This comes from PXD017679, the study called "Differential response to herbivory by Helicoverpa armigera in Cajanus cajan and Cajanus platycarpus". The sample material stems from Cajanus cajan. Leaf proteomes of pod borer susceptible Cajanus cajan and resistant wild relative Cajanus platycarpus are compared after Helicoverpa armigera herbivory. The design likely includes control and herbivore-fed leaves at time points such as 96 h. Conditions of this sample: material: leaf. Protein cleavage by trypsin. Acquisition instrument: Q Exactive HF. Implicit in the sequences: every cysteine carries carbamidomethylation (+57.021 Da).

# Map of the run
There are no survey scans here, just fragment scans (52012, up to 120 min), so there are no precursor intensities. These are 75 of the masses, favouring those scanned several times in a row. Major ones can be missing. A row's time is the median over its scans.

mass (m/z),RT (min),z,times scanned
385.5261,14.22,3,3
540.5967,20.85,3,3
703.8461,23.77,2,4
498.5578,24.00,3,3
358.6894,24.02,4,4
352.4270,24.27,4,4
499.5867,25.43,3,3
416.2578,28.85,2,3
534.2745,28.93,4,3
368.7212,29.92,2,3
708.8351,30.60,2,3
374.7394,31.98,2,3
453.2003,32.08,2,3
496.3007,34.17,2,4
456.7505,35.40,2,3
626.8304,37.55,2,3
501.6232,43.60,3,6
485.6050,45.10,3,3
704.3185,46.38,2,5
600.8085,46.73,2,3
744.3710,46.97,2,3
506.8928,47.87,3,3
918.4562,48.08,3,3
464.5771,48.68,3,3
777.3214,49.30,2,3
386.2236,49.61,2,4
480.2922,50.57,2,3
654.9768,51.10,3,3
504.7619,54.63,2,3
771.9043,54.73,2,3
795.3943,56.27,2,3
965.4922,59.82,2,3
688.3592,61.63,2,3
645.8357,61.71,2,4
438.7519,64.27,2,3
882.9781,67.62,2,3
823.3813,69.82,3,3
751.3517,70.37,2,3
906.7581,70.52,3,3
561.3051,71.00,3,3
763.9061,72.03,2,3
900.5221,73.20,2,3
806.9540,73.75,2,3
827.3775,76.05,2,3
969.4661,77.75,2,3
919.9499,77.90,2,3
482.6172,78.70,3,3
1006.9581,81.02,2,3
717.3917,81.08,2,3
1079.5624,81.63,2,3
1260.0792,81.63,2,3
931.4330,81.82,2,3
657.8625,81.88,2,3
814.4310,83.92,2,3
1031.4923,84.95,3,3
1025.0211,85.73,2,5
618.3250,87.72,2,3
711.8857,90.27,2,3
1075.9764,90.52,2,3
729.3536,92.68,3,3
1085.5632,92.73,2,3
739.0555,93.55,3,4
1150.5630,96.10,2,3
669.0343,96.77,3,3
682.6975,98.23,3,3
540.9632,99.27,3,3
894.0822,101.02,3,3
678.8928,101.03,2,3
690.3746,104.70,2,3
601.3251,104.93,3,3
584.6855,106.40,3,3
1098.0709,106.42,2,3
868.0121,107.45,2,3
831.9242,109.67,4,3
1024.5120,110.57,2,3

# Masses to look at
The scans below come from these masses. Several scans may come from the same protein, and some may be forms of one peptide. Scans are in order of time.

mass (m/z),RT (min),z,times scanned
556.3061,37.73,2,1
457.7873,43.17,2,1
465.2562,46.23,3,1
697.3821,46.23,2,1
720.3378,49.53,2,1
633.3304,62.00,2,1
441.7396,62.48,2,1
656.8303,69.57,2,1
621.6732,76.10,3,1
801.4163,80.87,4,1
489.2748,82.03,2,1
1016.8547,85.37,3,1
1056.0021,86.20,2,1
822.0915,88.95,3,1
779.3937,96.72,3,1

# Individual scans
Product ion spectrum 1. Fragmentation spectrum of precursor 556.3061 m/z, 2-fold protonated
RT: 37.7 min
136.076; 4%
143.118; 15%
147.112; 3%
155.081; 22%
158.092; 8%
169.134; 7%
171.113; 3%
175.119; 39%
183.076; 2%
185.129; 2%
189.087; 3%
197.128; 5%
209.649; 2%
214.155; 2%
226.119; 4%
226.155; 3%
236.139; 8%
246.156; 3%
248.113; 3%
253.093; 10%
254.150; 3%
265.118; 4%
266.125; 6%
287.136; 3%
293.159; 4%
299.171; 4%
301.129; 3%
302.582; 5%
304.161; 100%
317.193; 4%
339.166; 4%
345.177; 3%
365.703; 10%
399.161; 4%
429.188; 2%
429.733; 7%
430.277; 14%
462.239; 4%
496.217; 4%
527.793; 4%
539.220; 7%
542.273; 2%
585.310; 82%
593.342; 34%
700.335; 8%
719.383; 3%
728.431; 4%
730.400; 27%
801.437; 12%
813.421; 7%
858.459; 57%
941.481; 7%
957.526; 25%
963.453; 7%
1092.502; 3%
Candidates, best first: {"GPVGAHYLAAR": "99%"}
Marked peaks: 136.076: imm(Y) | 155.081: b2 | 158.092: y1-17 | 169.134: PV-28 internal | 175.119: y1 | 185.129: LA internal | 197.128: PV internal | 226.155: a3 | 236.139: b3-18 | 246.156: y2 | 254.150: b3 | 266.125: GAH internal | 293.159: b4-18 | 301.129: HY internal | 317.193: y3 | 365.703: y6(2+) | 429.188: GAHY internal | 429.733: y8(2+) | 430.277: y4 | 527.793: y10(2+) | 593.342: y5 | 730.400: y6 | 801.437: y7 | 858.459: y8 | 957.526: y9

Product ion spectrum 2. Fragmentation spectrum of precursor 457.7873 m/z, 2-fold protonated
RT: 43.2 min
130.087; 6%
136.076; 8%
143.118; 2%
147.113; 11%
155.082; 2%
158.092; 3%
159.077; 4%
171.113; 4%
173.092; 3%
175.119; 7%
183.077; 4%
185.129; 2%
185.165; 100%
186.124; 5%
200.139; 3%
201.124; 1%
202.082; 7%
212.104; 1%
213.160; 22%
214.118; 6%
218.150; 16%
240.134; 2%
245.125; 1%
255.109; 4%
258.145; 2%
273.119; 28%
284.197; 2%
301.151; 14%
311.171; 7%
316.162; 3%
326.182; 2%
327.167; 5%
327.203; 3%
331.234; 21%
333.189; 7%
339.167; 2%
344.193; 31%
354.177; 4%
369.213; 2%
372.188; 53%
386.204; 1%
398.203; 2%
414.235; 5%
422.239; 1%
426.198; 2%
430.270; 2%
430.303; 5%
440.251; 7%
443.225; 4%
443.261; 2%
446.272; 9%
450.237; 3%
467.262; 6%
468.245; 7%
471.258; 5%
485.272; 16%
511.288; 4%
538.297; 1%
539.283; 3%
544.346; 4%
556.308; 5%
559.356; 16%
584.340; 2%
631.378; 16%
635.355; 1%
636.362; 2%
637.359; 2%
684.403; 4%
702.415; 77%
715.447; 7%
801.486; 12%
Candidates, best first: {"LVASNVIAK": "99%"}
Marked peaks: 130.087: y1-17 | 143.118: VA-28 internal | 147.113: y1 | 159.077: AS internal | 171.113: VA internal | 185.129: IA internal | 185.165: a2 | 186.124: NV-28 internal | 200.139: y2-18 | 201.124: y2-17 | 202.082: SN internal | 213.160: b2 | 214.118: NV internal | 218.150: y2 | 240.134: VAS-18 internal | 255.109: ASN-18 internal | 258.145: VAS internal | 273.119: ASN internal | 284.197: b3 | 301.151: SNV internal | 327.203: NVI internal | 331.234: y3 | 372.188: VASN internal | 414.235: SNVI internal | 430.303: y4 | 467.262: b5-18 | 468.245: b5-17 | 485.272: b5 | 544.346: y5 | 584.340: b6 | 631.378: y6 | 684.403: y7-18 | 702.415: y7 | 801.486: y8

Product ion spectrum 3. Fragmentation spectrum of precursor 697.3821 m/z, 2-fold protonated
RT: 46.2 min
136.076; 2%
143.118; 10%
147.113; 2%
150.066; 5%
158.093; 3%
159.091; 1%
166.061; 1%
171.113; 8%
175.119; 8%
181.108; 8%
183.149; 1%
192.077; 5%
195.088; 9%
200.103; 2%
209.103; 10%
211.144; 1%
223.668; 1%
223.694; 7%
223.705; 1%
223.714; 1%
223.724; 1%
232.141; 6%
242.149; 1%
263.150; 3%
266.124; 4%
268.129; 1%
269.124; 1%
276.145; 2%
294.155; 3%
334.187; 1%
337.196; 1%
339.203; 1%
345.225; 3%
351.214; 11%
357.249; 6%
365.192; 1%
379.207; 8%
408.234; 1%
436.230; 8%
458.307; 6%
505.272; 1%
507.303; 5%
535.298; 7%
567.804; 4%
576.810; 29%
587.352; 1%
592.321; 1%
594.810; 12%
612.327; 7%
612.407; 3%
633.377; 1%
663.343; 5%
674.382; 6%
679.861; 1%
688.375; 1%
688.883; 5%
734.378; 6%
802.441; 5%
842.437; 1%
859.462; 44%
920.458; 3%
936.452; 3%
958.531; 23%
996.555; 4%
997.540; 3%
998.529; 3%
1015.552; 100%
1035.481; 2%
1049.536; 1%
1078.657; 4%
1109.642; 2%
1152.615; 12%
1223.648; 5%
Candidates, best first: {"GIAHGVGQSEILGR": "99%"}
Marked peaks: 143.118: a2 | 158.093: y1-17 | 171.113: b2 | 175.119: y1 | 181.108: AH-28 internal | 195.088: HG internal | 209.103: AH internal | 232.141: y2 | 242.149: b3 | 266.124: AHG internal | 294.155: HGV internal | 345.225: y3 | 351.214: a4 | 365.192: AHGV internal | 379.207: b4 | 408.234: a5 | 436.230: b5 | 458.307: y4 | 507.303: a6 | 535.298: b6 | 567.804: y11-18(2+) | 576.810: y11(2+) | 587.352: y5 | 592.321: b7 | 612.327: y12(2+) | 674.382: y6 | 688.375: parent-18(2+) | 802.441: y7 | 842.437: y8-17 | 859.462: y8 | 936.452: b10 | 958.531: y9 | 997.540: y10-18 | 998.529: y10-17 | 1015.552: y10 | 1049.536: b11 | 1152.615: y11 | 1223.648: y12

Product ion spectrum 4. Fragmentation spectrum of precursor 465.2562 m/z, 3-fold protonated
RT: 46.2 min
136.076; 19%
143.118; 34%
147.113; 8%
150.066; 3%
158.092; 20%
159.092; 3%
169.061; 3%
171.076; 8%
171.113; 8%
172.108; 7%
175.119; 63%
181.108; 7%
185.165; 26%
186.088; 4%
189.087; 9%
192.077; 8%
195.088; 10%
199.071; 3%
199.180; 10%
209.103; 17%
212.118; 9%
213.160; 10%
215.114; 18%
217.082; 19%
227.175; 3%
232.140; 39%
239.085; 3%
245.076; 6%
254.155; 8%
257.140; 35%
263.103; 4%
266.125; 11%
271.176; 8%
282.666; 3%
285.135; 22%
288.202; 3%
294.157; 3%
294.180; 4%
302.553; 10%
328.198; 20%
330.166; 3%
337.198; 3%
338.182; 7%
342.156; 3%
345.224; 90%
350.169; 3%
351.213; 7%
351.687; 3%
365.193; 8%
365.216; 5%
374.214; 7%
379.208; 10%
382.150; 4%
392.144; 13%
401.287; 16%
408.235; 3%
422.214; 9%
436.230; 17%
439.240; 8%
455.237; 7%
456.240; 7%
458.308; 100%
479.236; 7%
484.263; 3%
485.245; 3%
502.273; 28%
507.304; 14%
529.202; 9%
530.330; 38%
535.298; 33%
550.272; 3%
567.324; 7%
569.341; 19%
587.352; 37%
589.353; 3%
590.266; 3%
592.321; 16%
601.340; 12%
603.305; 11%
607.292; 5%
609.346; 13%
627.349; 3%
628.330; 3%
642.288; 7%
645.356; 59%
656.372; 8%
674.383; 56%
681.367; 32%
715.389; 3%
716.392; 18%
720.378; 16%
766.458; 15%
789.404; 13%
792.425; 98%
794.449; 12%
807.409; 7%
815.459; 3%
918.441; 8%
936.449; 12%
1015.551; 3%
Same neutral mass as scan 3, in a different charge state and at about the same time. Recurring here: that scan's b10, y1, y2, y3, y4, y5, y6 and y10.
Candidates, best first: {"GIAHGVGQSEILGR": "99%"}
Marked peaks: 143.118: a2 | 158.092: y1-17 | 171.113: b2 | 175.119: y1 | 181.108: AH-28 internal | 186.088: GQ internal | 189.087: SE-28 internal | 195.088: HG internal | 199.071: SE-18 internal | 199.180: IL-28 internal | 209.103: AH internal | 215.114: y2-17 | 217.082: SE internal | 227.175: IL internal | 232.140: y2 | 266.125: AHG internal | 294.157: HGV internal | 294.180: y5(2+) | 328.198: y3-17 | 330.166: SEI internal | 345.224: y3 | 351.213: a4 | 351.687: b8-18(2+) | 365.193: AHGV internal | 379.208: b4 | 408.235: a5 | 436.230: b5 | 458.308: y4 | 507.304: a6 | 535.298: b6 | 569.341: y5-18 | 587.352: y5 | 592.321: b7 | 656.372: y6-18 | 674.383: y6 | 720.378: b8 | 789.404: b9-18 | 807.409: b9 | 918.441: b10-18 | 936.449: b10 | 1015.551: y10
Another precursor seems to contribute: ERLPANLVQAQR/3 at m/z 465.60, with 374.214: y3 | 502.273: y4 | 567.324: b5 | 601.340: y5 | 681.367: b6 | 794.449: b7

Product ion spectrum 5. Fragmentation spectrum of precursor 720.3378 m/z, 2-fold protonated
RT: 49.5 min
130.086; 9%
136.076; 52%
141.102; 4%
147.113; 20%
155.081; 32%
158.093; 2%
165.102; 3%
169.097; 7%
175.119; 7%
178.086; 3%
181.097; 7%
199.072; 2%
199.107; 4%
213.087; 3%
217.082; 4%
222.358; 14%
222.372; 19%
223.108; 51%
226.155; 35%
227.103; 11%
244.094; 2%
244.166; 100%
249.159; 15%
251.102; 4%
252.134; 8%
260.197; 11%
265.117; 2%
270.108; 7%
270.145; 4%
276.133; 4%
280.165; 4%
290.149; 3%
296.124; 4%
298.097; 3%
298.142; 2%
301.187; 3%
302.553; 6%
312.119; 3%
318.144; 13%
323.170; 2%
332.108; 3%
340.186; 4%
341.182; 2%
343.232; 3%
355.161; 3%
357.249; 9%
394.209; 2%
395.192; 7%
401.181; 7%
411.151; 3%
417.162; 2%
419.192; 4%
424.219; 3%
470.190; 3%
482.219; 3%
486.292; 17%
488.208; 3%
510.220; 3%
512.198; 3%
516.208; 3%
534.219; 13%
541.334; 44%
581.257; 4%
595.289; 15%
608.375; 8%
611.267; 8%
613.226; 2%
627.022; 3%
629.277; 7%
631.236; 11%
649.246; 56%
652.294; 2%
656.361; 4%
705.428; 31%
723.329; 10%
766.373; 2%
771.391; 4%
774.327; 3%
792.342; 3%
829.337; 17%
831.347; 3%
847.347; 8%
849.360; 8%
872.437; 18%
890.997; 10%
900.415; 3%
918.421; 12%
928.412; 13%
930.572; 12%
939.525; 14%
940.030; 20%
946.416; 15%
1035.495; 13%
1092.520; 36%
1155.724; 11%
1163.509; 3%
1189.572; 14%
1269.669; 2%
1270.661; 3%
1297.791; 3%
Candidates, best first: {"SYPGYTDDPTVPK": "99%"}
Marked peaks: 130.086: y1-17 | 136.076: imm(Y) | 147.113: y1 | 223.108: a2 | 226.155: y2-18 | 244.166: y2 | 251.102: b2 | 318.144: YPG internal | 332.108: TDD internal | 343.232: y3 | 419.192: PGYT internal | 534.219: PGYTD internal | 541.334: y5 | 595.289: y11(2+) | 649.246: PGYTDD internal | 656.361: y6 | 771.391: y7 | 872.437: y8 | 1035.495: y9 | 1092.520: y10 | 1189.572: y11
Another precursor seems to contribute: ASEEAAPATATPPAEGEAAPKPKPPPIGPK/4 at m/z 720.13, with 301.187: y3 | 417.162: b4 | 608.375: y6 | 705.428: y7 | 930.572: y9 | 1155.724: y11 | 1297.791: y13

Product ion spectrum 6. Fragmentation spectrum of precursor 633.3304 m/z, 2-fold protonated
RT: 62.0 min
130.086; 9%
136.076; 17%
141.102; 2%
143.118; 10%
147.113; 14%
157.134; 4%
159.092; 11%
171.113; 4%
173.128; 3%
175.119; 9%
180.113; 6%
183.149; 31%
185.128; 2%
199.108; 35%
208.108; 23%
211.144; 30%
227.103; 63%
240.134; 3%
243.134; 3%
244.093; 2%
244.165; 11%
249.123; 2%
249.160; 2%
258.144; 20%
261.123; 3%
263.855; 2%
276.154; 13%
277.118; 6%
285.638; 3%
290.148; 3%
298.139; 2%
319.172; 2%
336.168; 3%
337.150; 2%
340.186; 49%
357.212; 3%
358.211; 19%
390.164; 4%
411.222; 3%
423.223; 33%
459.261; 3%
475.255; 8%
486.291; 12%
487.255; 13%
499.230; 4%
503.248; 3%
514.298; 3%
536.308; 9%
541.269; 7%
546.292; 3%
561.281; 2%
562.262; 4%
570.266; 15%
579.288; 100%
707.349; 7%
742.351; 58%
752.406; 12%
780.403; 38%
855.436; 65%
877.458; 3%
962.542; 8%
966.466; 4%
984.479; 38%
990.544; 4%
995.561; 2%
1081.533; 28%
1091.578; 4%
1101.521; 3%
Candidates, best first: {"IAPELYPYGSR": "99%"}
Marked peaks: 136.076: imm(Y) | 157.134: a2 | 175.119: y1 | 185.128: b2 | 290.148: y5(2+) | 298.139: APE internal | 319.172: y3 | 340.186: PEL internal | 411.222: b4 | 503.248: PELY internal | 541.269: y9(2+) | 561.281: y5-18 | 562.262: y5-17 | 579.288: y5 | 742.351: y6 | 855.436: y7 | 966.466: y8-18 | 984.479: y8 | 1081.533: y9

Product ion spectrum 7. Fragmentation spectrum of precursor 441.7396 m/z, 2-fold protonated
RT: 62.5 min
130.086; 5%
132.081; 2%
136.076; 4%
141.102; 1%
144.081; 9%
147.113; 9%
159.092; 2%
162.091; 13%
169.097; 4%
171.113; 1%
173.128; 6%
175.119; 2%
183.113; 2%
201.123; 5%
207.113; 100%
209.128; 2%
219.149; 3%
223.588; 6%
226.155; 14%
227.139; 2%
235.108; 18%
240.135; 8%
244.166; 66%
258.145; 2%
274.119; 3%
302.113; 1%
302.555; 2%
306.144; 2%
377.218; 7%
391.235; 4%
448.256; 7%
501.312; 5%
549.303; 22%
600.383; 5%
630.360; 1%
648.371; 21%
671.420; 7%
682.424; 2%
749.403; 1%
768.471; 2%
Candidates, best first: {"SFVTGFPK": "99%"}
Marked peaks: 130.086: y1-17 | 147.113: y1 | 173.128: VT-28 internal | 183.113: VT-18 internal | 201.123: VT internal | 207.113: a2 | 226.155: y2-18 | 227.139: y2-17 | 235.108: b2 | 240.135: VTG-18 internal | 244.166: y2 | 258.145: VTG internal | 306.144: TGF internal | 391.235: y3 | 448.256: y4 | 549.303: y5 | 630.360: y6-18 | 648.371: y6
Another precursor seems to contribute: LPAVGLVGR/2 at m/z 441.28, with 175.119: y1 | 501.312: y5 | 600.383: y6 | 671.420: y7 | 768.471: y8

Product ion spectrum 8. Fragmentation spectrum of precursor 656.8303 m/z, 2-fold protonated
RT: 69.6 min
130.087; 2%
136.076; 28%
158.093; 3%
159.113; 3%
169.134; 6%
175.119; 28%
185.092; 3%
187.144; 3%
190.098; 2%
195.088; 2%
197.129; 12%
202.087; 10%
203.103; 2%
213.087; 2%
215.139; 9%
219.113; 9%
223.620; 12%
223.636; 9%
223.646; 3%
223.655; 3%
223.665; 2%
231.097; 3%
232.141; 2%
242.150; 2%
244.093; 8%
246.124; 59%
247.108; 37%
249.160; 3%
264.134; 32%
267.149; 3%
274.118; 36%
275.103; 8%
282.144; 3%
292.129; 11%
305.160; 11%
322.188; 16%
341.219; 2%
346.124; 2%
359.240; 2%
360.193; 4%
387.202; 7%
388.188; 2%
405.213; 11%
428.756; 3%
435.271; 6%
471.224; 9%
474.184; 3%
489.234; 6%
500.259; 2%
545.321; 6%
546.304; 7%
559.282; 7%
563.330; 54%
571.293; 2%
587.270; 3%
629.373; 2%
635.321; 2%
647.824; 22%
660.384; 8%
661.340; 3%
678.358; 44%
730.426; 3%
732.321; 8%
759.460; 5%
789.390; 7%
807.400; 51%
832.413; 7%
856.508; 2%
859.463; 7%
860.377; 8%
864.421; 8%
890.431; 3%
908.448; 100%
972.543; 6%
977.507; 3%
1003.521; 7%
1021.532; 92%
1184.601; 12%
Candidates, best first: {"QYLTEDQIFR": "99%"}
Marked peaks: 136.076: imm(Y) | 158.093: y1-17 | 175.119: y1 | 187.144: LT-28 internal | 197.129: LT-18 internal | 203.103: TE-28 internal | 213.087: TE-18 internal | 215.139: LT internal | 231.097: TE internal | 242.150: QI internal | 244.093: DQ internal | 264.134: a2 | 274.118: b2-18 | 275.103: b2-17 | 292.129: b2 | 305.160: y2-17 | 322.188: y2 | 346.124: TED internal | 387.202: b3-18 | 388.188: b3-17 | 405.213: b3 | 435.271: y3 | 474.184: TEDQ internal | 489.234: b4-17 | 545.321: y4-18 | 546.304: y4-17 | 563.330: y4 | 647.824: parent-18(2+) | 678.358: y5 | 732.321: b6-18 | 789.390: y6-18 | 807.400: y6 | 860.377: b7-18 | 890.431: y7-18 | 908.448: y7 | 1003.521: y8-18 | 1021.532: y8 | 1184.601: y9
Another precursor seems to contribute: VLQLETAAGAAIR/2 at m/z 656.88, with 341.219: b3 | 359.240: y3 | 629.373: y7 | 730.426: y8 | 859.463: y9 | 972.543: y10

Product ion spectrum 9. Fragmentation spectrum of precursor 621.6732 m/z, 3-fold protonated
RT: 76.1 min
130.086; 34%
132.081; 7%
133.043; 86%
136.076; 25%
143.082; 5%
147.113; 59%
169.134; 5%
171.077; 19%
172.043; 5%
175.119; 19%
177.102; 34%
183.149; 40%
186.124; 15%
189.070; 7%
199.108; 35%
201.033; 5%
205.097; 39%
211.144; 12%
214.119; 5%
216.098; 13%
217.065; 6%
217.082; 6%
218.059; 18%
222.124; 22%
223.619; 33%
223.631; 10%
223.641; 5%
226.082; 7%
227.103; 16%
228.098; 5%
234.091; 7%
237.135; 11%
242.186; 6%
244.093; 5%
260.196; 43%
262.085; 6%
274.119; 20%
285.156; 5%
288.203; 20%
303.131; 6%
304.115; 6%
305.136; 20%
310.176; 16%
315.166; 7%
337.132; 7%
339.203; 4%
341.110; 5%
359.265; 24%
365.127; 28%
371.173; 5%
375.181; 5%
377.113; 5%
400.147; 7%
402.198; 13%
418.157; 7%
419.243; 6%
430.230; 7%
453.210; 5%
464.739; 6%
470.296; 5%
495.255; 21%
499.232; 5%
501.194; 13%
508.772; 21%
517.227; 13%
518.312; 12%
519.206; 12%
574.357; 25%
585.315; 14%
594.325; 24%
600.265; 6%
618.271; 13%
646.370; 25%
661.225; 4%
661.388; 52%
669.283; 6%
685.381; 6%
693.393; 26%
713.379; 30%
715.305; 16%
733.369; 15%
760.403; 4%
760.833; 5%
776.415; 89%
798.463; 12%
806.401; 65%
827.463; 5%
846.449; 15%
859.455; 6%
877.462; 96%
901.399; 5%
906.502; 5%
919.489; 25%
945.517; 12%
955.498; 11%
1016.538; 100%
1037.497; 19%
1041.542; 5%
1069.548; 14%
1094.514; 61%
Candidates, best first: {"SMRPLQLENVVVGQYK via the M+2 peak": "99%"}
Marked peaks: 130.086: y1-17 | 136.076: imm(Y) | 147.113: y1 | 285.156: VGQ internal | 310.176: y2 | 339.203: PLQ internal | 375.181: b3 | 495.255: y4 | 585.315: b5 | 594.325: y5 | 685.381: a6 | 693.393: y6 | 713.379: b6 | 776.415: b14(2+) | 906.502: y8 | 955.498: b8 | 1069.548: b9

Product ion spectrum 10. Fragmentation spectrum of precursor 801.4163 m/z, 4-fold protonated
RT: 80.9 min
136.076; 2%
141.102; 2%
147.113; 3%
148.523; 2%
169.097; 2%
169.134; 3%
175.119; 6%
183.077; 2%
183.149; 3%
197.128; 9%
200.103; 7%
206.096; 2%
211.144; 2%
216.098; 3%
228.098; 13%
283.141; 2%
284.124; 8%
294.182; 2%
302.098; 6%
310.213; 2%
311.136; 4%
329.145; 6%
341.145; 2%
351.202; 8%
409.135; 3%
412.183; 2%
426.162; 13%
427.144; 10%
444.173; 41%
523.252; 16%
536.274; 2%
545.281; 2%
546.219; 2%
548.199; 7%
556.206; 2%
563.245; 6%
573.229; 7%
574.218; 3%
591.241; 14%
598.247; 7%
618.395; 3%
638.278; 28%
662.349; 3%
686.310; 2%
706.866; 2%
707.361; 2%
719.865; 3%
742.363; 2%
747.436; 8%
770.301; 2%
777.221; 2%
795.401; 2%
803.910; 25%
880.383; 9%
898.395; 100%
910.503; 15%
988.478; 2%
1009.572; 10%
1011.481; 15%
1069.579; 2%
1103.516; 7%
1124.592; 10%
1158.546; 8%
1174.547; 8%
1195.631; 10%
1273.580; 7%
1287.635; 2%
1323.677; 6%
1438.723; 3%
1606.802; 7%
Candidates, best first: {"VPIPPHNVNTIDDALPADGAADVYETTLKR": "90%"}
Marked peaks: 136.076: imm(Y) | 169.134: a2 | 175.119: y1 | 197.128: b2 | 200.103: GAA internal | 284.124: PAD internal | 302.098: DDA internal | 310.213: b3 | 341.145: PADG internal | 412.183: PADGA internal | 536.274: y15(3+) | 545.281: PPHNV internal | 618.395: y5 | 662.349: y12(2+) | 706.866: b13(2+) | 719.865: y13(2+) | 747.436: y6 | 795.401: y15-17(2+) | 803.910: y15(2+) | 910.503: y7 | 1009.572: y8 | 1069.579: b10 | 1124.592: y9 | 1195.631: y10 | 1323.677: y12 | 1438.723: y13 | 1606.802: y15

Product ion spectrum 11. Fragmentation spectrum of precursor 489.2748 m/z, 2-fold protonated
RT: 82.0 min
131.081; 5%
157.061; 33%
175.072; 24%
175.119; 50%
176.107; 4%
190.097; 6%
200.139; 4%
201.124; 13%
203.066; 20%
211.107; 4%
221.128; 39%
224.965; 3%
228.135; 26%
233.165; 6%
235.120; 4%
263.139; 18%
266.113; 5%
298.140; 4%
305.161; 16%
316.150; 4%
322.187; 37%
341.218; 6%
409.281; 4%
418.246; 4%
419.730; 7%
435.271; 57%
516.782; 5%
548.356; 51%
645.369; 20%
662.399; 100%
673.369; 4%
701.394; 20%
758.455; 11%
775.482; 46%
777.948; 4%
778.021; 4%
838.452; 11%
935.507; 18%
Candidates, best first: {"SDLNLLFR": "99%"}
Marked peaks: 175.072: a2 | 175.119: y1 | 200.139: LN-28 internal | 203.066: b2 | 228.135: LN internal | 298.140: b3-18 | 305.161: y2-17 | 316.150: b3 | 322.187: y2 | 341.218: LNL internal | 418.246: y3-17 | 435.271: y3 | 548.356: y4 | 645.369: y5-17 | 662.399: y5 | 758.455: y6-17 | 775.482: y6

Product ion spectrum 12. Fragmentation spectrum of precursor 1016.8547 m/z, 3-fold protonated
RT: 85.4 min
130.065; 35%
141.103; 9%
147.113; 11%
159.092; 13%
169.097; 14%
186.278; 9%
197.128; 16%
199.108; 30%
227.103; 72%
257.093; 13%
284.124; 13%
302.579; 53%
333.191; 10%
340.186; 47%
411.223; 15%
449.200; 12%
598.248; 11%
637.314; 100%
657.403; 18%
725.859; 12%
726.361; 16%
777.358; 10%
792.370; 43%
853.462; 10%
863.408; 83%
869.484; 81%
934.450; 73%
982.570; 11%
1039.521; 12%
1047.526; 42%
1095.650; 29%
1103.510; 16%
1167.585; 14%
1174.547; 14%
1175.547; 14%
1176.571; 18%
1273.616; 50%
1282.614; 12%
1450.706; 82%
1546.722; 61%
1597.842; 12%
Candidates, best first: {"VPIPPHNVNTIDDALPADGAADVYETTLK via the M+2 peak": "90%"}
Marked peaks: 147.113: y1 | 197.128: b2 | 725.859: y14(2+) | 726.361: y14(2+) 13C | 853.462: y7 | 1039.521: y9 | 1167.585: y11 | 1282.614: y12 | 1450.706: y14

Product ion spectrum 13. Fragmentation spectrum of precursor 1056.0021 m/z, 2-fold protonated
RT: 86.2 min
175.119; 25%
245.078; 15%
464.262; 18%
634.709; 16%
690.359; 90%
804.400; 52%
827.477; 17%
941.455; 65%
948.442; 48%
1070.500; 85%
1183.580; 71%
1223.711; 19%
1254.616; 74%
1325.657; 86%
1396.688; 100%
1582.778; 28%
Candidates, best first: {"GIDENWAAALEHNPEAFAR": "99%"}
Marked peaks: 175.119: y1 | 245.078: DE internal | 464.262: y4 | 690.359: y6 | 804.400: y7 | 941.455: y8 | 1070.500: y9 | 1183.580: y10 | 1254.616: y11 | 1325.657: y12 | 1396.688: y13 | 1582.778: y14

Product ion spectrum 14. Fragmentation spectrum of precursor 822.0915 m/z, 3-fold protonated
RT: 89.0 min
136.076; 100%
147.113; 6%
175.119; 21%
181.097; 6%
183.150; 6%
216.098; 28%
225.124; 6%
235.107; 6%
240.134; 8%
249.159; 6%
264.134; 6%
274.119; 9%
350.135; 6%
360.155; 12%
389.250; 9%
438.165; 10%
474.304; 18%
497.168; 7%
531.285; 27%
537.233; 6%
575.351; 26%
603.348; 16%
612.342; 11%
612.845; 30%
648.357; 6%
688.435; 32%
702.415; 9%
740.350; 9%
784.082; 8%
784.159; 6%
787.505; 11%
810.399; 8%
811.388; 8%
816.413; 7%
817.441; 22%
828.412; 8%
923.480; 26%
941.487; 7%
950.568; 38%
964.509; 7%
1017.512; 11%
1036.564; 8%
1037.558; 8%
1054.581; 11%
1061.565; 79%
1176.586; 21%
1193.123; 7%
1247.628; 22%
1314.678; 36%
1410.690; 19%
Candidates, best first: {"QKEEELALLYADPFDVEAQKK": "99%"}
Marked peaks: 136.076: imm(Y) | 147.113: y1 | 235.107: YA internal | 240.134: b2-17 | 350.135: YAD internal | 360.155: DPF internal | 474.304: y4 | 531.285: y9(2+) | 603.348: y5 | 702.415: y6 | 740.350: b6-17 | 810.399: b7-18 | 811.388: b7-17 | 816.413: parent-17(3+) | 817.441: y7 | 828.412: b7 | 923.480: b8-18 | 941.487: b8 | 964.509: y8 | 1036.564: b9-18 | 1037.558: b9-17 | 1054.581: b9 | 1061.565: y9 | 1176.586: y10 | 1247.628: y11 | 1410.690: y12

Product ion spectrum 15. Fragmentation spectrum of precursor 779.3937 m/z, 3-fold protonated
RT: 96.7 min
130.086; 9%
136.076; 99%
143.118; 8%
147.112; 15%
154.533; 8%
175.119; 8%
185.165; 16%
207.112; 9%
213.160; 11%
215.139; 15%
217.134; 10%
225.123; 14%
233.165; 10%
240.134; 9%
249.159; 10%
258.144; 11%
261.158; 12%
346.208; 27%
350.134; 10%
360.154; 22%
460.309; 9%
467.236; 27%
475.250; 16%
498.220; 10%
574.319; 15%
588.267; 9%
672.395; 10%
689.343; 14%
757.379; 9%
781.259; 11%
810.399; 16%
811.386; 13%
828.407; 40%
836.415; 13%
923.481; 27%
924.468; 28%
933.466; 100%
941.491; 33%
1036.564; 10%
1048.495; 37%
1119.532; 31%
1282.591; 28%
Relative to scan 14, this peptide measures about 128.09 Da lighter. The peaks in common include scan 14's b7, b8 and y1. Shifted by that mass: that scan's y4 to 346.208 (y3 here), y5 to 475.250 (y4 here), y6 to 574.319 (y5 here), y7 to 689.343 (y6 here), y8 to 836.415 (y7 here).
Candidates, best first: {"QKEEELALLYADPFDVEAQK": "99%"}
Marked peaks: 130.086: y1-17 | 136.076: imm(Y) | 147.112: y1 | 240.134: b2-17 | 258.144: y2-17 | 346.208: y3 | 350.134: YAD internal | 360.154: DPF internal | 467.236: y8(2+) | 475.250: y4 | 498.220: b4-17 | 574.319: y5 | 588.267: PFDVE internal | 689.343: y6 | 757.379: b6 | 810.399: b7-18 | 811.386: b7-17 | 828.407: b7 | 836.415: y7 | 923.481: b8-18 | 924.468: b8-17 | 933.466: y8 | 941.491: b8 | 1036.564: b9-18 | 1048.495: y9 | 1119.532: y10 | 1282.591: y11

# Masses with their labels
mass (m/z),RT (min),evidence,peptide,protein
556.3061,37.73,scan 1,GPVGAHYLAAR,Glucose-6-phosphate 1-dehydrogenase (A0A151SHB5)
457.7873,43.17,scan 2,LVASNVIAK,Probable 6-phosphogluconolactonase (A0A151TYM8)
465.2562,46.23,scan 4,GIAHGVGQSEILGR,DNA damage-inducible protein 1 (A0A151UAI5)
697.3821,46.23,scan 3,GIAHGVGQSEILGR,DNA damage-inducible protein 1 (A0A151UAI5)
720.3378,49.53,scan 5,SYPGYTDDPTVPK,Glucose-6-phosphate 1-dehydrogenase (A0A151SHB5)
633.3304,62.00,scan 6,IAPELYPYGSR,Glucose-6-phosphate 1-dehydrogenase (A0A151SHB5)
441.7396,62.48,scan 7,SFVTGFPK,Probable 6-phosphogluconolactonase (A0A151TYM8)
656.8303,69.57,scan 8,QYLTEDQIFR,Glucose-6-phosphate 1-dehydrogenase (A0A151SHB5)
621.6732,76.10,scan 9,SMRPLQLENVVVGQYK via the M+2 peak,Glucose-6-phosphate 1-dehydrogenase (A0A151SHB5)
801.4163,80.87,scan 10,VPIPPHNVNTIDDALPADGAADVYETTLKR,Probable 6-phosphogluconolactonase (A0A151TYM8)
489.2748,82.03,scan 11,SDLNLLFR,Glucose-6-phosphate 1-dehydrogenase (A0A151SHB5)
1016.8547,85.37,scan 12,VPIPPHNVNTIDDALPADGAADVYETTLK via the M+2 peak,Probable 6-phosphogluconolactonase (A0A151TYM8)
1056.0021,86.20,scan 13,GIDENWAAALEHNPEAFAR,DNA damage-inducible protein 1 (A0A151UAI5)
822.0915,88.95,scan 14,QKEEELALLYADPFDVEAQKK,DNA damage-inducible protein 1 (A0A151UAI5)
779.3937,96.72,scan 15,QKEEELALLYADPFDVEAQK,DNA damage-inducible protein 1 (A0A151UAI5)

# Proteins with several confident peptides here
- Scans 1, 5, 6, 8, 9 and 11: 6 peptides of Glucose-6-phosphate 1-dehydrogenase (KK1_000285, A0A151SHB5). These scans cover residues 253-262, 358-373, 381-393, 487-494 and 545-566 of its 579 residues.
- Scans 2, 7, 10 and 12: 4 peptides of Probable 6-phosphogluconolactonase (KK1_004724, A0A151TYM8). These scans cover residues 110-156 of its 265 residues.
- Scans 3, 4, 13, 14 and 15: 4 peptides of DNA damage-inducible protein 1 (KK1_020481, A0A151UAI5). These scans cover residues 153-173, 182-200 and 248-261 of its 412 residues.